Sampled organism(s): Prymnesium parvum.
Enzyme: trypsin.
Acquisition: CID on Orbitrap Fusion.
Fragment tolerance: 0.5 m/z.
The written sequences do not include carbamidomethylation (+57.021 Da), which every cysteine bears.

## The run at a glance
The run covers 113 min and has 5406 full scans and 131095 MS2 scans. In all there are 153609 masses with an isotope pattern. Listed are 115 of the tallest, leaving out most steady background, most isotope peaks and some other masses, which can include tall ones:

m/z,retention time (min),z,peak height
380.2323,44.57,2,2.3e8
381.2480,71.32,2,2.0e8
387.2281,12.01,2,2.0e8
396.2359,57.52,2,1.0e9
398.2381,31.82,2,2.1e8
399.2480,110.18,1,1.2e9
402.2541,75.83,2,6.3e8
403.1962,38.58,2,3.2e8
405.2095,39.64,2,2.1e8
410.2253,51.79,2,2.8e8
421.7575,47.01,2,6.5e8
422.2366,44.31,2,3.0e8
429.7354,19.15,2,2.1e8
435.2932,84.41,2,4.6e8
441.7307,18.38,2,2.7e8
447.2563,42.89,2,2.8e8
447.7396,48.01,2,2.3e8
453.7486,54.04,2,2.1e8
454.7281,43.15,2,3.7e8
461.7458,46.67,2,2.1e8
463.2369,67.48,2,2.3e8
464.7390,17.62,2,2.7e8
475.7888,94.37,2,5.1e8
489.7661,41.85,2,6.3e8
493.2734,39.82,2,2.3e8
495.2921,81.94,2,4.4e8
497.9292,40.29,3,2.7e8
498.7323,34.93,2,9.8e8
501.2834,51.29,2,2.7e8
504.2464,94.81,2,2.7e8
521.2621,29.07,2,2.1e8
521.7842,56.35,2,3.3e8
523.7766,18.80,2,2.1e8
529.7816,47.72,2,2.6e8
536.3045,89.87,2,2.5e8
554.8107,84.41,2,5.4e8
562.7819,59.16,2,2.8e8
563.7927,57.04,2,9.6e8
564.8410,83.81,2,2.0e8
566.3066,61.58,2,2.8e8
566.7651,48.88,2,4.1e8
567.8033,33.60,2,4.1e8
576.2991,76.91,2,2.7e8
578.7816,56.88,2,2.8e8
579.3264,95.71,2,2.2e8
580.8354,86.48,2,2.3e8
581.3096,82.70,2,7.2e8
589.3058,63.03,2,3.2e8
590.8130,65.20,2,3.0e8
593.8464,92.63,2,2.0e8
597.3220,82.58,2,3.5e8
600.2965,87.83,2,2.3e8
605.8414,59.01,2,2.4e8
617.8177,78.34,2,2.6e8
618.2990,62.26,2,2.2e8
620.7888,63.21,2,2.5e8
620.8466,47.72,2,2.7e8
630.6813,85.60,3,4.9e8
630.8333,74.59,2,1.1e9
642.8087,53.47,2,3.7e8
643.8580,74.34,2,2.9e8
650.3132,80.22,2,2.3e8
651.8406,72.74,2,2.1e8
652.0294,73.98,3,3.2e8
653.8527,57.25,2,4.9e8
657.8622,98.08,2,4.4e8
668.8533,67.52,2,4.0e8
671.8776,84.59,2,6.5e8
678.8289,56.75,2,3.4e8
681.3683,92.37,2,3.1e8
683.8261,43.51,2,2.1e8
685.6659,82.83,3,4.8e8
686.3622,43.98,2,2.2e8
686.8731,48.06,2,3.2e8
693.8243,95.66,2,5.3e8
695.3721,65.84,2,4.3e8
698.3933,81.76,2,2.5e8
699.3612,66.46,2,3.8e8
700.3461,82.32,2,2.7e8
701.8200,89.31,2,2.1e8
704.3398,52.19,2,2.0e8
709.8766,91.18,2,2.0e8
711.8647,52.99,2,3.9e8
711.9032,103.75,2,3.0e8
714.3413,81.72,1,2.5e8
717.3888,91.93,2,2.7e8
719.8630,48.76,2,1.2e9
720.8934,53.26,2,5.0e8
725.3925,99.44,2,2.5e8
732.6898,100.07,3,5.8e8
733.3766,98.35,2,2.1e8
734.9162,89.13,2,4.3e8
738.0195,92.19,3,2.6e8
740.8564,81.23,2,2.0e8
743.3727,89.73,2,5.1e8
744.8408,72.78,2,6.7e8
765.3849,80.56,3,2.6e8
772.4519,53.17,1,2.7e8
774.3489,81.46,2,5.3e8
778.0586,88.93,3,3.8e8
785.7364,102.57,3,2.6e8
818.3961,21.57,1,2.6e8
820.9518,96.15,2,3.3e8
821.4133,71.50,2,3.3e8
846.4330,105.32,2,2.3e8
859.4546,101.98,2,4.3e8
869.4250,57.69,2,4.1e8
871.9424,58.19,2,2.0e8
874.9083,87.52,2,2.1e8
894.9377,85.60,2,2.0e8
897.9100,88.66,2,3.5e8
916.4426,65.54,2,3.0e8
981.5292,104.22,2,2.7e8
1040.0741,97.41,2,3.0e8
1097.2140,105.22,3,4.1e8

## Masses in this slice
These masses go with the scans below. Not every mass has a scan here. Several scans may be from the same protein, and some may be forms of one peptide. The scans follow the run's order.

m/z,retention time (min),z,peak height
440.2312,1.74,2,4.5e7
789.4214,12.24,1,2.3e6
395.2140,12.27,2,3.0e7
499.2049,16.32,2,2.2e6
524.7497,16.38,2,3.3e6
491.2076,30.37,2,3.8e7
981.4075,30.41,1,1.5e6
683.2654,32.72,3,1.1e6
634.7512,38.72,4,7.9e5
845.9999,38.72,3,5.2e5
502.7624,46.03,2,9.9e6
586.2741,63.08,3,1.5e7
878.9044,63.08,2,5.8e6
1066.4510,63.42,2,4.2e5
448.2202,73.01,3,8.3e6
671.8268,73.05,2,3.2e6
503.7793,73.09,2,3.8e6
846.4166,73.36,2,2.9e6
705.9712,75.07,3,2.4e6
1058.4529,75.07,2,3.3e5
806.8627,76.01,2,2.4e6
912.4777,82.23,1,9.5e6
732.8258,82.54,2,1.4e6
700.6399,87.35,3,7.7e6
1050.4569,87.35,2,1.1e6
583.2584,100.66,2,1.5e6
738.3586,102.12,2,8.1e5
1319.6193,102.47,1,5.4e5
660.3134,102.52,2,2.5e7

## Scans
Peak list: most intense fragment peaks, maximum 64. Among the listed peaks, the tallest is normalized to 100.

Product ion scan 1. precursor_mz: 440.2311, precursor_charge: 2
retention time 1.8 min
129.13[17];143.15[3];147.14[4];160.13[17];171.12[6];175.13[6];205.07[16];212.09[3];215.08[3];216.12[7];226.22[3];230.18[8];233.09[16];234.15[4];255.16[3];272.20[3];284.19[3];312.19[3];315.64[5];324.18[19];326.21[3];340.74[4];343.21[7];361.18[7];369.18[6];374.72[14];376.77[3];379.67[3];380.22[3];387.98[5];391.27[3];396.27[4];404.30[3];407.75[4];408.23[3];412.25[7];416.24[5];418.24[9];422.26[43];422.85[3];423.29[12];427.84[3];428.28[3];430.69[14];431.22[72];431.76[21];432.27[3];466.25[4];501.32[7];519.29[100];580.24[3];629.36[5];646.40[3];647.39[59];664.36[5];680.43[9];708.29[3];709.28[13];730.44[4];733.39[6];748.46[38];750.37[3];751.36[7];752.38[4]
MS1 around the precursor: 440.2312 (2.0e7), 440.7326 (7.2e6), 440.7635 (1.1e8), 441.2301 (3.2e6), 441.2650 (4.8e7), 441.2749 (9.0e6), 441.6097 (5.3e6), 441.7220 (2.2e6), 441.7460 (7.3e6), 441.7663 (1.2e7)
Leading candidate: MTKPSTSK - 95%
Fragment matches:
mz,ion
129.13,y1-H2O
147.14,y1
205.07,a2
215.08,b2-H2O
233.09,b2
234.15,y2
343.21,b3-H2O
361.18,b3
374.72,y7^2
404.30,y4-H2O
422.26,y4
431.22,prec-H2O^2
501.32,y5-H2O
519.29,y5
646.40,b6
647.39,y6
730.44,y7-H2O
733.39,b7
748.46,y7

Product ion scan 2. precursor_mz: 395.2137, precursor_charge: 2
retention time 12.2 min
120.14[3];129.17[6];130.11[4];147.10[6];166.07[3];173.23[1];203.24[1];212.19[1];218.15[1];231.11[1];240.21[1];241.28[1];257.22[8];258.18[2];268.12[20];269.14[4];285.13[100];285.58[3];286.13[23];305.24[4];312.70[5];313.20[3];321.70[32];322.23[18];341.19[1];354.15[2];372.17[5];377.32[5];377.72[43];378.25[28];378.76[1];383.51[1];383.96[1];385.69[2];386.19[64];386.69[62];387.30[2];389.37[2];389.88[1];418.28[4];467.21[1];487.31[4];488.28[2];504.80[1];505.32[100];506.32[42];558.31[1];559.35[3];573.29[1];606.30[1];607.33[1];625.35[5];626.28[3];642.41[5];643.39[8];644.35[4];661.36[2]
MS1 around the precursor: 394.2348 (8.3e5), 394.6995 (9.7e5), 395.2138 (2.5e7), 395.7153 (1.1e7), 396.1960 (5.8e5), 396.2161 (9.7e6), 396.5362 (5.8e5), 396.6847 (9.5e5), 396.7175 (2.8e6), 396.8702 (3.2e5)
Leading candidate: FHSISAK - 95%
Fragment matches:
mz,ion
129.17,y1-H2O
147.10,y1
257.22,a2
268.12,b2-NH3
285.13,b2
305.24,y3
321.70,y6^2
372.17,b3
386.19,prec-H2O^2
418.28,y4
487.31,y5-H2O
505.32,y5
506.32,y5 13C
642.41,y6
643.39,b6
644.35,b6 13C

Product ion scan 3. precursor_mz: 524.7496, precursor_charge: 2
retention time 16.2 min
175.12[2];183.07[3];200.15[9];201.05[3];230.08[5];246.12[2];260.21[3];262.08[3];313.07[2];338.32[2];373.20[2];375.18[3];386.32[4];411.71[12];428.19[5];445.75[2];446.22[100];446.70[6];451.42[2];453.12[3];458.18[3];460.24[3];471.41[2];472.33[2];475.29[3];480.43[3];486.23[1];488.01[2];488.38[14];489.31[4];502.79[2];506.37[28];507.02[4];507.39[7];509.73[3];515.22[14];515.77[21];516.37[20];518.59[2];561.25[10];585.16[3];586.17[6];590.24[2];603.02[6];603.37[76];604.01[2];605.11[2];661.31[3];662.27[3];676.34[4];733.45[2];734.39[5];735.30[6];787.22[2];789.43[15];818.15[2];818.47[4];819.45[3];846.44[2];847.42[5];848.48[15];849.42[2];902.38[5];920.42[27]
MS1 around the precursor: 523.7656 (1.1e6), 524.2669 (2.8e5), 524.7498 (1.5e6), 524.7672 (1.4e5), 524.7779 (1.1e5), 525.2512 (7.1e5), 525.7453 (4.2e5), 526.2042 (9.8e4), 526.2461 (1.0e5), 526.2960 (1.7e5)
Leading candidate: KMIDDPSDK - 99%
Fragment matches:
mz,ion
260.21,b2
262.08,y2
373.20,b3
428.19,y4-H2O
446.22,y4
460.24,a4
488.38,b4
489.31,b4 13C
515.77,prec-H2O^2
561.25,y5
585.16,b5-H2O
586.17,b5-NH3
603.37,b5
676.34,y6
789.43,y7
920.42,y8

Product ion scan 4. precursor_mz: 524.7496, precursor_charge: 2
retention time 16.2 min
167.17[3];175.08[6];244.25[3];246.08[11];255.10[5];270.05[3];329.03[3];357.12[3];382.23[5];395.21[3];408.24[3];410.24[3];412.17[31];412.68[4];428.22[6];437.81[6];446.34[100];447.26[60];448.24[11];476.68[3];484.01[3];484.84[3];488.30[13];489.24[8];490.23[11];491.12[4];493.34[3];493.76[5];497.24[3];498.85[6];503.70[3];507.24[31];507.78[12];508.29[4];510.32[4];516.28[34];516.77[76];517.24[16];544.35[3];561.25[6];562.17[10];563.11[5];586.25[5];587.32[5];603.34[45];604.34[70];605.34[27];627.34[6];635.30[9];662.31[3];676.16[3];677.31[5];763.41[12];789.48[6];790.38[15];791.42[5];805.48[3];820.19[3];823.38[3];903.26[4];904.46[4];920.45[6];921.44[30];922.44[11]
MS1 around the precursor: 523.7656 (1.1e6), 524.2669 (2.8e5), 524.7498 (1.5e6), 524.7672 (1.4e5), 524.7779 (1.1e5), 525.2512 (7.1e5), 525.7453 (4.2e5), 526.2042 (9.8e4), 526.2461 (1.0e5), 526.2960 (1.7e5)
Same precursor as scan 3 and at about the same time. The peaks in common include scan 3's b4, b5, y4, y5, y7 and y8.
Leading candidate: KMIDDPSDK - 99%
Fragment matches:
mz,ion
244.25,y2-H2O
428.22,y4-H2O
446.34,y4
488.30,b4
544.35,y5-NH3
561.25,y5
586.25,b5-NH3
603.34,b5
789.48,y7
920.45,y8

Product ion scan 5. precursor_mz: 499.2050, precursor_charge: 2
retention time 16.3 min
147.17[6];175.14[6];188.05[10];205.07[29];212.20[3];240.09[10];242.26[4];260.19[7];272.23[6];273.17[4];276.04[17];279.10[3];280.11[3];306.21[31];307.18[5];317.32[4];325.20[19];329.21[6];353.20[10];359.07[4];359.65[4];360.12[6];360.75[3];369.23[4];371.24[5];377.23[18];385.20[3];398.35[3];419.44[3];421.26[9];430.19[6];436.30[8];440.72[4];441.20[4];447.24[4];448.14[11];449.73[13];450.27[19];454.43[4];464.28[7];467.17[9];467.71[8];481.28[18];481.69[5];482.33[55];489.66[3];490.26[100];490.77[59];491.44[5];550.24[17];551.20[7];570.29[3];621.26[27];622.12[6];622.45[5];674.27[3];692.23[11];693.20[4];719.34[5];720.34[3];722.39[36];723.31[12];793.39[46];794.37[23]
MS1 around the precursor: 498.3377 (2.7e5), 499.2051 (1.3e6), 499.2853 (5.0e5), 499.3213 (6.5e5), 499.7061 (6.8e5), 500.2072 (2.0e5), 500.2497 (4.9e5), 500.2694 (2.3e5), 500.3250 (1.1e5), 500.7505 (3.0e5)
Leading candidate: GM(+15.99)ATAEDMR - 99%
Fragment matches:
mz,ion
175.14,y1
188.05,b2-NH3
205.07,b2
276.04,b3
306.21,y2
359.07,b4-H2O
377.23,b4
421.26,y3
430.19,b5-H2O
448.14,b5
490.26,prec-H2O^2
550.24,y4
551.20,y4 13C
621.26,y5
622.12,y5 13C
674.27,b7-H2O
692.23,b7
693.20,b7 13C
722.39,y6
723.31,y6 13C
793.39,y7
794.37,y7 13C

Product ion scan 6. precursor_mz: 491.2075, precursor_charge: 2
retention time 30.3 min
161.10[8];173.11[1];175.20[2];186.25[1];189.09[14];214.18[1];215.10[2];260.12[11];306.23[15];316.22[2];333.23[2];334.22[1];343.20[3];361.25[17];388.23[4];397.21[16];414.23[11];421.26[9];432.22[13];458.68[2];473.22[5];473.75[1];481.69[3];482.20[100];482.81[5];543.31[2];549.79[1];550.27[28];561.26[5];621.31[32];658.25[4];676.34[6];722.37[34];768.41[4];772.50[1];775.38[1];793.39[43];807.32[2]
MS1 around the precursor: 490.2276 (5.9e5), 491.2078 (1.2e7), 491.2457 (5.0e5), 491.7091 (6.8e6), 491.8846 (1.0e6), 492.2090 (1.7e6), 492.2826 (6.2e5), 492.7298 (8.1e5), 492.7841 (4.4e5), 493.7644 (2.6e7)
Against scan 5, this peptide measures about 16.00 Da lighter. The peaks in common include that scan's y1, y2, y3, y4, y5, y6 and y7. Shifted by that mass: scan 5's b2 to 189.09, b3 to 260.12, b4 to 361.25, b5 to 432.22, b7 to 676.34.
Leading candidate: GMATAEDMR - 99%
Fragment matches:
mz,ion
161.10,a2
175.20,y1
189.09,b2
260.12,b3
306.23,y2
343.20,b4-H2O
361.25,b4
388.23,y7-H2O^2
397.21,y7^2
414.23,b5-H2O
421.26,y3
432.22,b5
482.20,prec-H2O^2
543.31,b6-H2O
550.27,y4
561.26,b6
621.31,y5
658.25,b7-H2O
676.34,b7
722.37,y6
775.38,y7-H2O
793.39,y7
807.32,b8

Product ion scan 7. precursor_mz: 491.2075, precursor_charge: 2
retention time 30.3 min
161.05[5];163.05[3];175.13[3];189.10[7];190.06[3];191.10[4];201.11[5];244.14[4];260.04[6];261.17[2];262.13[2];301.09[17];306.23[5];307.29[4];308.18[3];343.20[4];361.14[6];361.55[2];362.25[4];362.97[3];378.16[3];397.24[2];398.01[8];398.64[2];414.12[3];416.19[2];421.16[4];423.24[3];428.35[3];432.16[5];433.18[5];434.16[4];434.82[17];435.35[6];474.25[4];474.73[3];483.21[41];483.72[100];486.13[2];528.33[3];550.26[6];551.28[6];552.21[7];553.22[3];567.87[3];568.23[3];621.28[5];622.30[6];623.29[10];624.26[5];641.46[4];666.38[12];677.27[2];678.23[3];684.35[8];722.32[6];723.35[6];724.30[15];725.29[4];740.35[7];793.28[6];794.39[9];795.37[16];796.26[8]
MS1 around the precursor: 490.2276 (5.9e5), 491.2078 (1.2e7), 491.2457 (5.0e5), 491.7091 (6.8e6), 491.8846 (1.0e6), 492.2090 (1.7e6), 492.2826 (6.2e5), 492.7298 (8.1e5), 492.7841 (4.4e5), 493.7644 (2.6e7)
Same precursor as scan 6 and at about the same time. The peaks in common include that scan's b5, y1, y2, y3, y4, y5, y6 and y7.
Leading candidate: GMATAEDMR - 90%
Fragment matches:
mz,ion
161.05,a2
175.13,y1
189.10,b2
260.04,b3
306.23,y2
343.20,b4-H2O
361.14,b4
414.12,b5-H2O
421.16,y3
432.16,b5
550.26,y4
621.28,y5
722.32,y6
793.28,y7

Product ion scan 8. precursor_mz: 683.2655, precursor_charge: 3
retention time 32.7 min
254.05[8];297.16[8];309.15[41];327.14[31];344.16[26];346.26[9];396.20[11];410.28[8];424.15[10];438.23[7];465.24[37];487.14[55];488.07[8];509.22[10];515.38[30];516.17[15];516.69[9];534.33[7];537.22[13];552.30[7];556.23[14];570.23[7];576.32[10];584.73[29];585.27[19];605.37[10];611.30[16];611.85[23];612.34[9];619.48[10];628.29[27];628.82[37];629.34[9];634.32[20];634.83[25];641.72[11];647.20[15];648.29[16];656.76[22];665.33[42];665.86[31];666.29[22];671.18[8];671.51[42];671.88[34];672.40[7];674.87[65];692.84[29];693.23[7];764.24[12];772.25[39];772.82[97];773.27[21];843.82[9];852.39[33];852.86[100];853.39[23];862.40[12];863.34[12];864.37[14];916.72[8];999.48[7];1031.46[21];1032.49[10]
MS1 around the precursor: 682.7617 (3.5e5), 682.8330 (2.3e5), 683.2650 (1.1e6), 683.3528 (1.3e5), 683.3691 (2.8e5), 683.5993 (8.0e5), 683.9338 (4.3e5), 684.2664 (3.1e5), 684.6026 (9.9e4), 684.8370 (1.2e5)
Leading candidate: ESQCCQSHPAYTCYEK - 99%
Fragment matches:
mz,ion
327.14,b3-H2O
487.14,b4-H2O
488.07,b4-H2O 13C
509.22,b8^2
515.38,y12^3
516.69,y8^2
628.29,y10^2
647.20,b5-H2O
665.33,b5
665.86,b11-H2O^2
674.87,b11^2
772.25,y12^2
852.39,y13^2
916.72,y14^2
999.48,b8-H2O
1031.46,y8
1032.49,y8 13C

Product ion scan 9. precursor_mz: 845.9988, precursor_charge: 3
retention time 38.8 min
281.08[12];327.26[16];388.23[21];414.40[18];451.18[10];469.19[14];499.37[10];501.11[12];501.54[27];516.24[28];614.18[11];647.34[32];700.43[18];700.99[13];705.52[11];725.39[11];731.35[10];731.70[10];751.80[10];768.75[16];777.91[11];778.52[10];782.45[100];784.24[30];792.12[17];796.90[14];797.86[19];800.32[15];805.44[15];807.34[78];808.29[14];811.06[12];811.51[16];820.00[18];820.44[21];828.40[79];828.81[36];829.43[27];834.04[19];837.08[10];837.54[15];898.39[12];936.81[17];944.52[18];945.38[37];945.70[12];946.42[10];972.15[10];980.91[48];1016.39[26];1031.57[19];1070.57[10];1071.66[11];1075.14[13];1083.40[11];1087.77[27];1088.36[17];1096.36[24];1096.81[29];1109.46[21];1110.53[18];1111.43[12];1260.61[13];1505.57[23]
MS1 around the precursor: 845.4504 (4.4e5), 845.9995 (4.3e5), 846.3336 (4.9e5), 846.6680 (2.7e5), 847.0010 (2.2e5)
Leading candidate: GSSLCAANHANCFDSHCCQSPR - 99%
Fragment matches:
mz,ion
327.26,b4-H2O
516.24,y8^2
647.34,y5 or b7
784.24,y12^2
796.90,b15^2
807.34,y6
808.29,y6 13C
820.00,y13^2
898.39,b9
944.52,y7
945.38,y15^2 or b17^2
980.91,y16^2
1016.39,y17^2 or b18-H2O^2
1031.57,y8
1083.40,b11
1096.81,y18^2
1505.57,b14

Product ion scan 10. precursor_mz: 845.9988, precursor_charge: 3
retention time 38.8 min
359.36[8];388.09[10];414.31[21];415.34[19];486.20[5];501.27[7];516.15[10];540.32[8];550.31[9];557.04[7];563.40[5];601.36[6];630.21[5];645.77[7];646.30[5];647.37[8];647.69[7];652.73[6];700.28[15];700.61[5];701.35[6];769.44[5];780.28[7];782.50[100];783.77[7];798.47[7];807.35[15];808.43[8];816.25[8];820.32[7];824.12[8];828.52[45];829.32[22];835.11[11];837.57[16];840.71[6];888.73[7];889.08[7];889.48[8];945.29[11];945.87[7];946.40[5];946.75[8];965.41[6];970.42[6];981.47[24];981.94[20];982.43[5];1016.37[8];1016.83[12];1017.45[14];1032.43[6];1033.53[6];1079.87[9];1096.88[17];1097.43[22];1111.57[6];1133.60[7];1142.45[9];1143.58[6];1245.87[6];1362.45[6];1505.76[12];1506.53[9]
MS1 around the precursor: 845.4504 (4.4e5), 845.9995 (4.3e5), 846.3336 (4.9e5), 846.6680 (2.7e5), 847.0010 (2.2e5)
Same precursor as scan 9 and at about the same time. The peaks in common include scan 9's b14, y6, y8^2 and y18^2.
Leading candidate: GSSLCAANHANCFDSHCCQSPR - 90%
Fragment matches:
mz,ion
359.36,y3
516.15,y8^2
807.35,y6
808.43,y6 13C
945.29,y15^2 or b17^2
1016.37,y17^2 or b18-H2O^2
1096.88,y18^2
1505.76,b14

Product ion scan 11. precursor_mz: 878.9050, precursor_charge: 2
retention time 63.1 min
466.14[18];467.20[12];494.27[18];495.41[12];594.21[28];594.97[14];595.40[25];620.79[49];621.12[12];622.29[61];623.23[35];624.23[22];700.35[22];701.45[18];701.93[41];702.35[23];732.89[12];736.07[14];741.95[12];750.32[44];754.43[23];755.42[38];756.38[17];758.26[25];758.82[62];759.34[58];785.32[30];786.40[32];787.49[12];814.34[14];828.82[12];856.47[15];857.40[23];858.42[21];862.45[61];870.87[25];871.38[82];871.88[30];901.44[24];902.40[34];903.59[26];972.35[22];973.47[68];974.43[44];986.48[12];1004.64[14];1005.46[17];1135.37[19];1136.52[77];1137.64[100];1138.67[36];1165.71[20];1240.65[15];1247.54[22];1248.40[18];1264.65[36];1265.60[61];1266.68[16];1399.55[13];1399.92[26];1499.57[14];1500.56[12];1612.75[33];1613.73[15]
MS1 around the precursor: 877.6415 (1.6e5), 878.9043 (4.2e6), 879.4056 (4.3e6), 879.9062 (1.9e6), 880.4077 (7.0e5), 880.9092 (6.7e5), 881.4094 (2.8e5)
Leading candidate: IENHQYAFCGGGYIK - 90%
Fragment matches:
mz,ion
466.14,a4
494.27,b4
594.21,y6
622.29,b5
754.43,y7
785.32,b6
856.47,b7
901.44,y8
972.35,y9
986.48,b8-NH3
1135.37,y10

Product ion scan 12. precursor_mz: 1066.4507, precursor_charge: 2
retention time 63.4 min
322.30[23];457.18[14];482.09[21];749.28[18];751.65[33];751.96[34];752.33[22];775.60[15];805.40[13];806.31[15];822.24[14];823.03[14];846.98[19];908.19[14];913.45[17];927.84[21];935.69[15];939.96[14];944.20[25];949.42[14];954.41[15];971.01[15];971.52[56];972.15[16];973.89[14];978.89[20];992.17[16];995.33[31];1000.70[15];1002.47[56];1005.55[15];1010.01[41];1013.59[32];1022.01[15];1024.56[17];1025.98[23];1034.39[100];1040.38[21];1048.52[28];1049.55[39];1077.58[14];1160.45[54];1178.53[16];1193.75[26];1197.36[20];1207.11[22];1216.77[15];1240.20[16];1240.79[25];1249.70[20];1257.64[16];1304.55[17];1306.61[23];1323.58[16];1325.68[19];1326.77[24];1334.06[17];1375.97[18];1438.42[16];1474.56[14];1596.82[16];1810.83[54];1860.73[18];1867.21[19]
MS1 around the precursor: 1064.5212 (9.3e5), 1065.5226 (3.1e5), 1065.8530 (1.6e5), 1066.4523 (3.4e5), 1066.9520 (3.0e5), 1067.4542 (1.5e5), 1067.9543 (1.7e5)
Leading candidate: WFVDEEANKGM(+15.99)ATAEDM(+15.99)R - 90%
Fragment matches:
mz,ion
322.30,y2
806.31,b6
973.89,y17^2
1013.59,y9
1306.61,b11-NH3
1323.58,b11
1326.77,y12
1810.83,b16

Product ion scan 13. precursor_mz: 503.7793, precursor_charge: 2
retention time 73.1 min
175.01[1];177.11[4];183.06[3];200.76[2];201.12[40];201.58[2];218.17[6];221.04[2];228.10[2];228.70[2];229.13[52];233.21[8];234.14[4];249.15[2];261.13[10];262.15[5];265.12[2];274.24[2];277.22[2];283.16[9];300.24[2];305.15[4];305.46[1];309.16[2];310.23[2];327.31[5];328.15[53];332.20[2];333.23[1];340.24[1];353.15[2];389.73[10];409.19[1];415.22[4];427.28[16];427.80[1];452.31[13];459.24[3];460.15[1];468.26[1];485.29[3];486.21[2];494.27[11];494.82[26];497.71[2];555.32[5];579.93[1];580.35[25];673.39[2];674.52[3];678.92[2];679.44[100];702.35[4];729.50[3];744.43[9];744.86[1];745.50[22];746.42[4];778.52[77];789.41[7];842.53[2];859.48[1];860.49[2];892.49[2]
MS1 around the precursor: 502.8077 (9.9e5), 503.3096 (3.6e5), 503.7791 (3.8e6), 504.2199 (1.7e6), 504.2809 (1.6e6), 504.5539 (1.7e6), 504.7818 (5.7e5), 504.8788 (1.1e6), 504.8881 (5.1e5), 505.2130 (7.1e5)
Leading candidate: DLVVQFSAK - 99%
Fragment matches:
mz,ion
201.12,a2
218.17,y2
229.13,b2
300.24,a3
305.15,y3
310.23,b3-H2O
328.15,b3
389.73,y7^2
427.28,b4
452.31,y4
494.82,prec-H2O^2
555.32,b5
580.35,y5
679.44,y6
702.35,b6
778.52,y7
789.41,b7
860.49,b8

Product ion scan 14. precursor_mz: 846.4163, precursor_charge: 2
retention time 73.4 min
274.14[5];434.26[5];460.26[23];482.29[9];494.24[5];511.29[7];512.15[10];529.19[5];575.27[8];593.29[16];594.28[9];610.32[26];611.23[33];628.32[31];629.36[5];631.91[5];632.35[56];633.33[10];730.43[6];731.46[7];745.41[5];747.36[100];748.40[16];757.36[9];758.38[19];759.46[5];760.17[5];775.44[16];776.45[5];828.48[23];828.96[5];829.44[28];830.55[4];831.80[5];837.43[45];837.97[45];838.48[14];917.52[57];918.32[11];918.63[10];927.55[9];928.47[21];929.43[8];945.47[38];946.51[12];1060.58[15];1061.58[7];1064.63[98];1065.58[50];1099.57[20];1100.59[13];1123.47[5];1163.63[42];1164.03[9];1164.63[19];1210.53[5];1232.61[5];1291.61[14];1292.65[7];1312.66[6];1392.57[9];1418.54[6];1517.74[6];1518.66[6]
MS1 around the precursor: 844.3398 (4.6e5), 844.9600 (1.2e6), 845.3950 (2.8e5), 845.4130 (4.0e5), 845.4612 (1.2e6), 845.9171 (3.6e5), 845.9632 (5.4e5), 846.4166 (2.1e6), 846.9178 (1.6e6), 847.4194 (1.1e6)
Leading candidate: no peptide assigned

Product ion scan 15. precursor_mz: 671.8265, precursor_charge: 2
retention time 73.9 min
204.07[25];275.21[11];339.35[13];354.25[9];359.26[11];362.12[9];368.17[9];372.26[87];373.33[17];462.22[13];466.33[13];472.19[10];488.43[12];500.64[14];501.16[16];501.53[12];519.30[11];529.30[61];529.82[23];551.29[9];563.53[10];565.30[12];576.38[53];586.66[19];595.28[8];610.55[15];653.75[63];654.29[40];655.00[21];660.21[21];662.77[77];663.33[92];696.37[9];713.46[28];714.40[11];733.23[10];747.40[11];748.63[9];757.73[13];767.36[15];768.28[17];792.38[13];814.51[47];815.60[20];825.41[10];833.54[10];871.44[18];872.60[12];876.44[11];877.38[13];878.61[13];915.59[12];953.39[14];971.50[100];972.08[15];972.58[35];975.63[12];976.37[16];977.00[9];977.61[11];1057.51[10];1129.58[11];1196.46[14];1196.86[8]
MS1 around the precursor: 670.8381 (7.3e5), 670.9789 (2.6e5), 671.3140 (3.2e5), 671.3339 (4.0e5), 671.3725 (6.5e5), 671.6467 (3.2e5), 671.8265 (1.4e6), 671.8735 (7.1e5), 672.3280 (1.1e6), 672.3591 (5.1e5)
Leading candidate: GLDGWTHGFPAGK - 99%
Fragment matches:
mz,ion
204.07,y2
275.21,y3
354.25,y4-H2O
372.26,y4
373.33,y4 13C
519.30,y5
529.30,b5
576.38,y6
662.77,prec-H2O^2
696.37,y7-NH3
713.46,y7
714.40,y7 13C
767.36,b7
814.51,y8
815.60,y8 13C
953.39,b9-H2O
971.50,b9
1057.51,y10
1196.46,b12

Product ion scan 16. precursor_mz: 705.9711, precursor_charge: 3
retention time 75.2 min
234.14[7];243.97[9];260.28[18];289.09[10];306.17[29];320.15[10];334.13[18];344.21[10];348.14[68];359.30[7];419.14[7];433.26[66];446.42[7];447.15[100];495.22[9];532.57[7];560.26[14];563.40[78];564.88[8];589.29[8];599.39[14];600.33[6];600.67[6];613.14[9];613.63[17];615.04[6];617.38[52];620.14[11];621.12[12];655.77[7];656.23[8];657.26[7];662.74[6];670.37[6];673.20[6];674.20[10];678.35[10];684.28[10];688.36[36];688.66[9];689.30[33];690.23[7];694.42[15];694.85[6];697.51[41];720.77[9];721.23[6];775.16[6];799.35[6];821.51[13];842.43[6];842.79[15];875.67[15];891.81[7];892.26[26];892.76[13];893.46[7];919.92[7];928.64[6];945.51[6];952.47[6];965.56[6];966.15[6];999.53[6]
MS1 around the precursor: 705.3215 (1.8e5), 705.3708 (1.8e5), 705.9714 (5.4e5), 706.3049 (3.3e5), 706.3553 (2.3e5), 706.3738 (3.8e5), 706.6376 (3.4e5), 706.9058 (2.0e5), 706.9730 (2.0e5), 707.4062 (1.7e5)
Leading candidate: WFVDEEANKGM(+15.99)ATAEDMR - 99%
Fragment matches:
mz,ion
289.09,y2-NH3
306.17,y2
334.13,b2
433.26,b3
560.26,b9^2
563.40,y10^2
620.14,y11^2
621.12,y5
656.23,y12^2
697.51,b12^2
720.77,y13^2
842.79,y15^2
892.26,y16^2
965.56,y17^2

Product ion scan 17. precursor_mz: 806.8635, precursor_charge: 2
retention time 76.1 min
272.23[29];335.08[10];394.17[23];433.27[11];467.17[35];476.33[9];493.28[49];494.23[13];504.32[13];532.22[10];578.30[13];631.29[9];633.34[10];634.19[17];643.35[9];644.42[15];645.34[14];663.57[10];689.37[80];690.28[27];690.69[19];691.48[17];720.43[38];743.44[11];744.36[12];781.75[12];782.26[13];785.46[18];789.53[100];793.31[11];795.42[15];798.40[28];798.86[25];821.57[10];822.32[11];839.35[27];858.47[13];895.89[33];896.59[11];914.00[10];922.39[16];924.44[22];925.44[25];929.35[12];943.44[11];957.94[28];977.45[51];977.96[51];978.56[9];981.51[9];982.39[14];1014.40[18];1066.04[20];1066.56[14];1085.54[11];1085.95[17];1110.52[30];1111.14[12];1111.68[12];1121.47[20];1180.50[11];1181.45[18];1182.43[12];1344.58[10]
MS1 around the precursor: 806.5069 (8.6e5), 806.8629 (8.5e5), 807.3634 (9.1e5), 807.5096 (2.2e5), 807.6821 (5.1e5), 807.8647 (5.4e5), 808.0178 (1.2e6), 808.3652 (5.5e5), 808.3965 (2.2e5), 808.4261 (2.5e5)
Leading candidate: GVLYAECMPVGTCR - 99%
Fragment matches:
mz,ion
335.08,y2
433.27,b4
476.33,a5 or y4-NH3
493.28,y4
494.23,y4 13C
504.32,b5
633.34,b6
689.37,y6
690.28,y6 13C
793.31,b7
924.44,b8
1180.50,y10

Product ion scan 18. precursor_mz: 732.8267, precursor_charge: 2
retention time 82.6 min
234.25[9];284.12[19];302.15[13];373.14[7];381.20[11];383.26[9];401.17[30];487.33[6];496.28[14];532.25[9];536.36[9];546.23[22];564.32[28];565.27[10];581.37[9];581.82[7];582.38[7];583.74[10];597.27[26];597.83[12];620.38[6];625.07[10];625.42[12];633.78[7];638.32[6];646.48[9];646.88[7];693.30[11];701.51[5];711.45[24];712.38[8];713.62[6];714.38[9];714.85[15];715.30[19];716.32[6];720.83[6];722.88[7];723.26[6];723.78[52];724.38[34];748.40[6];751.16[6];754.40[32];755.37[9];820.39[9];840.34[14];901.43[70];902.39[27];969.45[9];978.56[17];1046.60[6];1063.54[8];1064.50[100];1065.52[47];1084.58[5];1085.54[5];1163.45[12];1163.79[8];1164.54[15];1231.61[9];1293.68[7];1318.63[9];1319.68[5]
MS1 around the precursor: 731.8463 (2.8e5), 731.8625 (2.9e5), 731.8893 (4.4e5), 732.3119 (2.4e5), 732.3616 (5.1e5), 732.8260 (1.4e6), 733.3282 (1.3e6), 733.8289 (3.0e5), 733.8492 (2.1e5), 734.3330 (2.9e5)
Leading candidate: ATEVYFEEDFSK - 99%
Fragment matches:
mz,ion
234.25,y2
284.12,b3-H2O
302.15,b3
373.14,a4
381.20,y3
383.26,b4-H2O
401.17,b4
496.28,y4
536.36,a5
546.23,b5-H2O
564.32,b5
565.27,b5 13C
625.42,y5
646.88,y10^2
693.30,b6-H2O
711.45,b6
712.38,b6 13C
723.78,prec-H2O^2
754.40,y6
755.37,y6 13C
840.34,b7
901.43,y7
902.39,y7 13C
969.45,b8
1046.60,y8-H2O
1064.50,y8
1065.52,y8 13C
1084.58,b9
1163.45,y9
1231.61,b10
1318.63,b11
1319.68,b11 13C

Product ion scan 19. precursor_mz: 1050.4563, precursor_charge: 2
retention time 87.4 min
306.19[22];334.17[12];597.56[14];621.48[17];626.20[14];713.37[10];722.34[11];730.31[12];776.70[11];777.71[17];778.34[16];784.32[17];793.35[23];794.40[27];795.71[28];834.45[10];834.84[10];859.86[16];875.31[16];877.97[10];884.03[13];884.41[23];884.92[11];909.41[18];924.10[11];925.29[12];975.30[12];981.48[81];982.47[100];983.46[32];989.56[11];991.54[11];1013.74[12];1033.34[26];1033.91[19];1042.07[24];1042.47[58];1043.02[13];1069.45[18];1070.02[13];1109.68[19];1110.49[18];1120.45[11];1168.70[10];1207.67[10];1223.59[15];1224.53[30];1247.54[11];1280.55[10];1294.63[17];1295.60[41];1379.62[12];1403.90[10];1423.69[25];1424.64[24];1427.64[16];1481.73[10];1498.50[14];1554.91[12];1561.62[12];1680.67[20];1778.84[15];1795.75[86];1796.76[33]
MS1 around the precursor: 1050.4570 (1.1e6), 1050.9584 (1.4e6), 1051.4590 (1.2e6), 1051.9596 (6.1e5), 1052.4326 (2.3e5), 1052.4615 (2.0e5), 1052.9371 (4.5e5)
Compared with scan 16, the neutral mass is about 15.99 Da lighter. The peaks in common include scan 16's b2. Shifted by that mass, divided by the ion's charge: scan 16's y15^2 to 834.45, y16^2 to 884.03.
Leading candidate: WFVDEEANKGMATAEDMR - 99%
Fragment matches:
mz,ion
306.19,y2 or a2
334.17,b2
722.34,y6
778.34,a6
793.35,y7
834.45,y15^2
884.03,y16^2
981.48,y9
991.54,b8
1109.68,y10
1223.59,y11
1294.63,y12
1423.69,y13
1424.64,y13 13C

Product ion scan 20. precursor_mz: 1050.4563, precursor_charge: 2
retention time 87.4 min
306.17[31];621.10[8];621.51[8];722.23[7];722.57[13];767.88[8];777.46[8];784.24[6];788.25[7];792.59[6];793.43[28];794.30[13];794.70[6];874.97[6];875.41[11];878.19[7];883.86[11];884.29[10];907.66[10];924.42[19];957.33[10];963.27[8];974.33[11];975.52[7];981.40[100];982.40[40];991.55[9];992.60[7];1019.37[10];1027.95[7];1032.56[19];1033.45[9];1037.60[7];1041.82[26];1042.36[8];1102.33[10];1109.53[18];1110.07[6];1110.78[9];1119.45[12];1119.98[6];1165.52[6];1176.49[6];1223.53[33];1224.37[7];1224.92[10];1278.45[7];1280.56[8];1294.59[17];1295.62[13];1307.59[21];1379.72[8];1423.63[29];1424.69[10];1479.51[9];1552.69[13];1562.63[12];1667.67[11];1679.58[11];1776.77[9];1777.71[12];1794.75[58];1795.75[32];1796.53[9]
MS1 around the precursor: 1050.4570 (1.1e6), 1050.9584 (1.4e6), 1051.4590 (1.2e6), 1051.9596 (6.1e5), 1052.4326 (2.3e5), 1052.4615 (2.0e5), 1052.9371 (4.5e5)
Same precursor as scan 19 and at about the same time. Shared peaks include scan 19's y6, y7, y9, y10, y11, y12, y13 and y16^2.
Leading candidate: WFVDEEANKGMATAEDMR - 99%
Fragment matches:
mz,ion
306.17,y2 or a2
722.23,y6
767.88,y14-H2O^2
788.25,b6-H2O
793.43,y7
794.30,y7 13C
874.97,y16-H2O^2
883.86,y16^2
924.42,y8
957.33,y17^2
974.33,b8-NH3
975.52,b8-NH3 13C
981.40,y9
982.40,y9 13C
991.55,b8
992.60,b8 13C
1109.53,y10
1119.45,b9
1176.49,b10
1223.53,y11
1224.37,y11 13C
1294.59,y12
1295.62,y12 13C
1307.59,b11
1423.63,y13
1424.69,y13 13C
1552.69,y14
1667.67,y15
1776.77,b16-H2O
1777.71,b16-NH3
1794.75,b16
1795.75,b16 13C

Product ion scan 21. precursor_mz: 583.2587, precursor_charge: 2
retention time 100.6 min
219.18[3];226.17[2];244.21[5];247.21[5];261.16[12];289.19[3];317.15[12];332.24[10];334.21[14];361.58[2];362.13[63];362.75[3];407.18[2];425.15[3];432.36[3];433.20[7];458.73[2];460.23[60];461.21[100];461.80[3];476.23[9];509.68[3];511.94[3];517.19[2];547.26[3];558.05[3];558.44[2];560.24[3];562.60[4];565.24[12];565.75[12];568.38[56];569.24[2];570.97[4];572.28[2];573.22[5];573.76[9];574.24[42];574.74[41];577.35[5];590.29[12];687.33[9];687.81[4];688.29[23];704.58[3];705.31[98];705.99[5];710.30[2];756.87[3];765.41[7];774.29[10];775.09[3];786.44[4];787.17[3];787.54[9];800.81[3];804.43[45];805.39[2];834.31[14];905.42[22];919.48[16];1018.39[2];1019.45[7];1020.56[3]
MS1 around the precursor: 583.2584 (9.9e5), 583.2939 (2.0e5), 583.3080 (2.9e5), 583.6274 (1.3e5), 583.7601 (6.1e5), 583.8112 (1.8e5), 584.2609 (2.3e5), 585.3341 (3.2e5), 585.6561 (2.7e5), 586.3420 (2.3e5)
Leading candidate: (+27.99)-WFVDEEANK - 90%
Fragment matches:
mz,ion
244.21,y2-NH3
261.16,y2
332.24,y3
334.21,a2
362.13,b2
433.20,a3
461.21,y4 or b3
476.23,y8^2
572.28,y5-H2O
573.22,y5-NH3
574.24,prec-H2O^2
590.29,y5
687.33,b5-H2O or y6-H2O
688.29,y6-NH3
705.31,y6
786.44,y7-H2O
804.43,y7
805.39,y7 13C
834.31,b6
905.42,b7
1019.45,b8
1020.56,b8 13C

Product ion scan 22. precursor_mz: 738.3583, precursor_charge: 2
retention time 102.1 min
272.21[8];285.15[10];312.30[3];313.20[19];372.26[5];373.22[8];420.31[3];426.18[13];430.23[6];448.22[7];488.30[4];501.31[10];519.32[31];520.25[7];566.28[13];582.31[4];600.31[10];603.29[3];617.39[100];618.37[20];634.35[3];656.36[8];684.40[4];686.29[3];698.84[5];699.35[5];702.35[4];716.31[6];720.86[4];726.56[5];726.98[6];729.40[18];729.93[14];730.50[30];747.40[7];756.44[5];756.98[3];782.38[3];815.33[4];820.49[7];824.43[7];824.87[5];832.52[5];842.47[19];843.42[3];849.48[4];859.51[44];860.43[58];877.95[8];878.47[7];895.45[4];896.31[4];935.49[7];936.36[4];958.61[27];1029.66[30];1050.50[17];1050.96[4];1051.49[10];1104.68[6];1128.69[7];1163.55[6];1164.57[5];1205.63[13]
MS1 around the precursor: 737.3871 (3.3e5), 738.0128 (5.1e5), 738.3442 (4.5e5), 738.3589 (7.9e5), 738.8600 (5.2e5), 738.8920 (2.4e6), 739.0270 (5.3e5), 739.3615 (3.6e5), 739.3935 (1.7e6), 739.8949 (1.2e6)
Leading candidate: (+27.99)-GNLIDDWDFPKK - 90%
Fragment matches:
mz,ion
285.15,a3
313.20,b3
372.26,y3
426.18,b4
501.31,y4-H2O
519.32,y4
520.25,y4 13C
582.31,y9^2
617.39,y5-NH3
618.37,y5-NH3 13C
634.35,y5
656.36,b6
729.40,prec-H2O^2
820.49,y6
824.43,b7-H2O
842.47,b7
843.42,b7 13C
935.49,y7
936.36,y7 13C
1050.50,y8
1163.55,y9
1164.57,y9 13C

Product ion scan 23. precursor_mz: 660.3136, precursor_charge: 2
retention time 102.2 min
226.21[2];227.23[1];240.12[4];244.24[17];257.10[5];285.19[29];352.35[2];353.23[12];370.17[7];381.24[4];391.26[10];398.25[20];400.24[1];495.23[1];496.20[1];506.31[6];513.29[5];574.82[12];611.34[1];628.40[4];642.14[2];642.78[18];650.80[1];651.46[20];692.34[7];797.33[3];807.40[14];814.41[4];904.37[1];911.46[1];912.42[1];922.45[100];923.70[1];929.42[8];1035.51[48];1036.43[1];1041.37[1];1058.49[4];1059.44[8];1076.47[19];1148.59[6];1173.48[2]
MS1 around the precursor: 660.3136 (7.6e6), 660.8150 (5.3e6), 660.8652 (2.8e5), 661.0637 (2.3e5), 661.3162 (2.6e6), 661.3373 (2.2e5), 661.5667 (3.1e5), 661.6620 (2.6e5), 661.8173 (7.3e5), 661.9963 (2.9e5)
Leading candidate: GNLIDDWDFPK - 99%
Fragment matches:
mz,ion
226.21,y2-H2O
244.24,y2
257.10,a3
285.19,b3
370.17,a4
381.24,b4-NH3
391.26,y3
398.25,b4
506.31,y4
513.29,b5
574.82,y9^2
611.34,b6-NH3
628.40,b6
651.46,prec-H2O^2
692.34,y5
797.33,b7-NH3
807.40,y6
814.41,b7
904.37,y7-H2O
911.46,b8-H2O
922.45,y7
929.42,b8
1035.51,y8
1036.43,y8 13C
1058.49,b9-H2O
1059.44,b9-NH3
1076.47,b9
1148.59,y9

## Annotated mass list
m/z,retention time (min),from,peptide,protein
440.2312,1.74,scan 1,MTKPSTSK,Calreticulin (A0AB34IS83)
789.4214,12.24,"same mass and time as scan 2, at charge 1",FHSISAK,Calreticulin (A0AB34IS83)
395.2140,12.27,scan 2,FHSISAK,Calreticulin (A0AB34IS83)
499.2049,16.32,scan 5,GM(+15.99)ATAEDMR,Calreticulin (A0AB34IS83)
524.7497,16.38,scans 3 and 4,KMIDDPSDK,Calreticulin (A0AB34IS83)
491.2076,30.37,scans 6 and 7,GMATAEDMR,Calreticulin (A0AB34IS83)
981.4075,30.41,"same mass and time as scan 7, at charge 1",GMATAEDMR,Calreticulin (A0AB34IS83)
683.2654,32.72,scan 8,ESQCCQSHPAYTCYEK,Uncharacterized protein (A0AB34IW90)
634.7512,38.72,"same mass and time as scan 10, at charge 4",GSSLCAANHANCFDSHCCQSPR,Uncharacterized protein (A0AB34IW90)
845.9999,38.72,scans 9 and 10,GSSLCAANHANCFDSHCCQSPR,Uncharacterized protein (A0AB34IW90)
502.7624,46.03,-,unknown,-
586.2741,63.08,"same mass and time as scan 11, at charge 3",IENHQYAFCGGGYIK,Calreticulin (A0AB34IS83)
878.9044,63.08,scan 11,IENHQYAFCGGGYIK,Calreticulin (A0AB34IS83)
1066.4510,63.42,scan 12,WFVDEEANKGM(+15.99)ATAEDM(+15.99)R,Calreticulin (A0AB34IS83)
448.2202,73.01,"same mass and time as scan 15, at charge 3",GLDGWTHGFPAGK,Calreticulin (A0AB34IS83)
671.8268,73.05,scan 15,GLDGWTHGFPAGK,Calreticulin (A0AB34IS83)
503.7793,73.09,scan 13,DLVVQFSAK,Calreticulin (A0AB34IS83)
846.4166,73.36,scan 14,unknown,-
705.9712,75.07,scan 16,WFVDEEANKGM(+15.99)ATAEDMR,Calreticulin (A0AB34IS83)
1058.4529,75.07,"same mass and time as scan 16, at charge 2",WFVDEEANKGM(+15.99)ATAEDMR,Calreticulin (A0AB34IS83)
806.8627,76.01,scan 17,GVLYAECMPVGTCR,Uncharacterized protein (A0AB34IW90)
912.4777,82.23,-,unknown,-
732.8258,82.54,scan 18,ATEVYFEEDFSK,Calreticulin (A0AB34IS83)
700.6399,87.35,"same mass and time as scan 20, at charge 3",WFVDEEANKGMATAEDMR,Calreticulin (A0AB34IS83)
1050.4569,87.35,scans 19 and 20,WFVDEEANKGMATAEDMR,Calreticulin (A0AB34IS83)
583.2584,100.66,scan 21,(+27.99)-WFVDEEANK,Calreticulin (A0AB34IS83)
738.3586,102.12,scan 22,(+27.99)-GNLIDDWDFPKK,Calreticulin (A0AB34IS83)
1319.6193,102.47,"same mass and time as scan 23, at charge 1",GNLIDDWDFPK,Calreticulin (A0AB34IS83)
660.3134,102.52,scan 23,GNLIDDWDFPK,Calreticulin (A0AB34IS83)

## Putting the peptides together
- Scans 1, 2, 3, 4, 5, 6, 7, 11, 12, 13, 15, 16, 18, 19, 20, 21, 22 and 23: 12 peptides of Calreticulin (AB1Y20_008697, A0AB34IS83). These scans cover residues 16-40, 52-84, 87-110 and 196-215 of its 391 residues.
- Scans 8, 9, 10 and 17: 3 peptides of Uncharacterized protein (AB1Y20_008307, A0AB34IW90). These scans cover residues 30-59 and 99-120 of its 425 residues.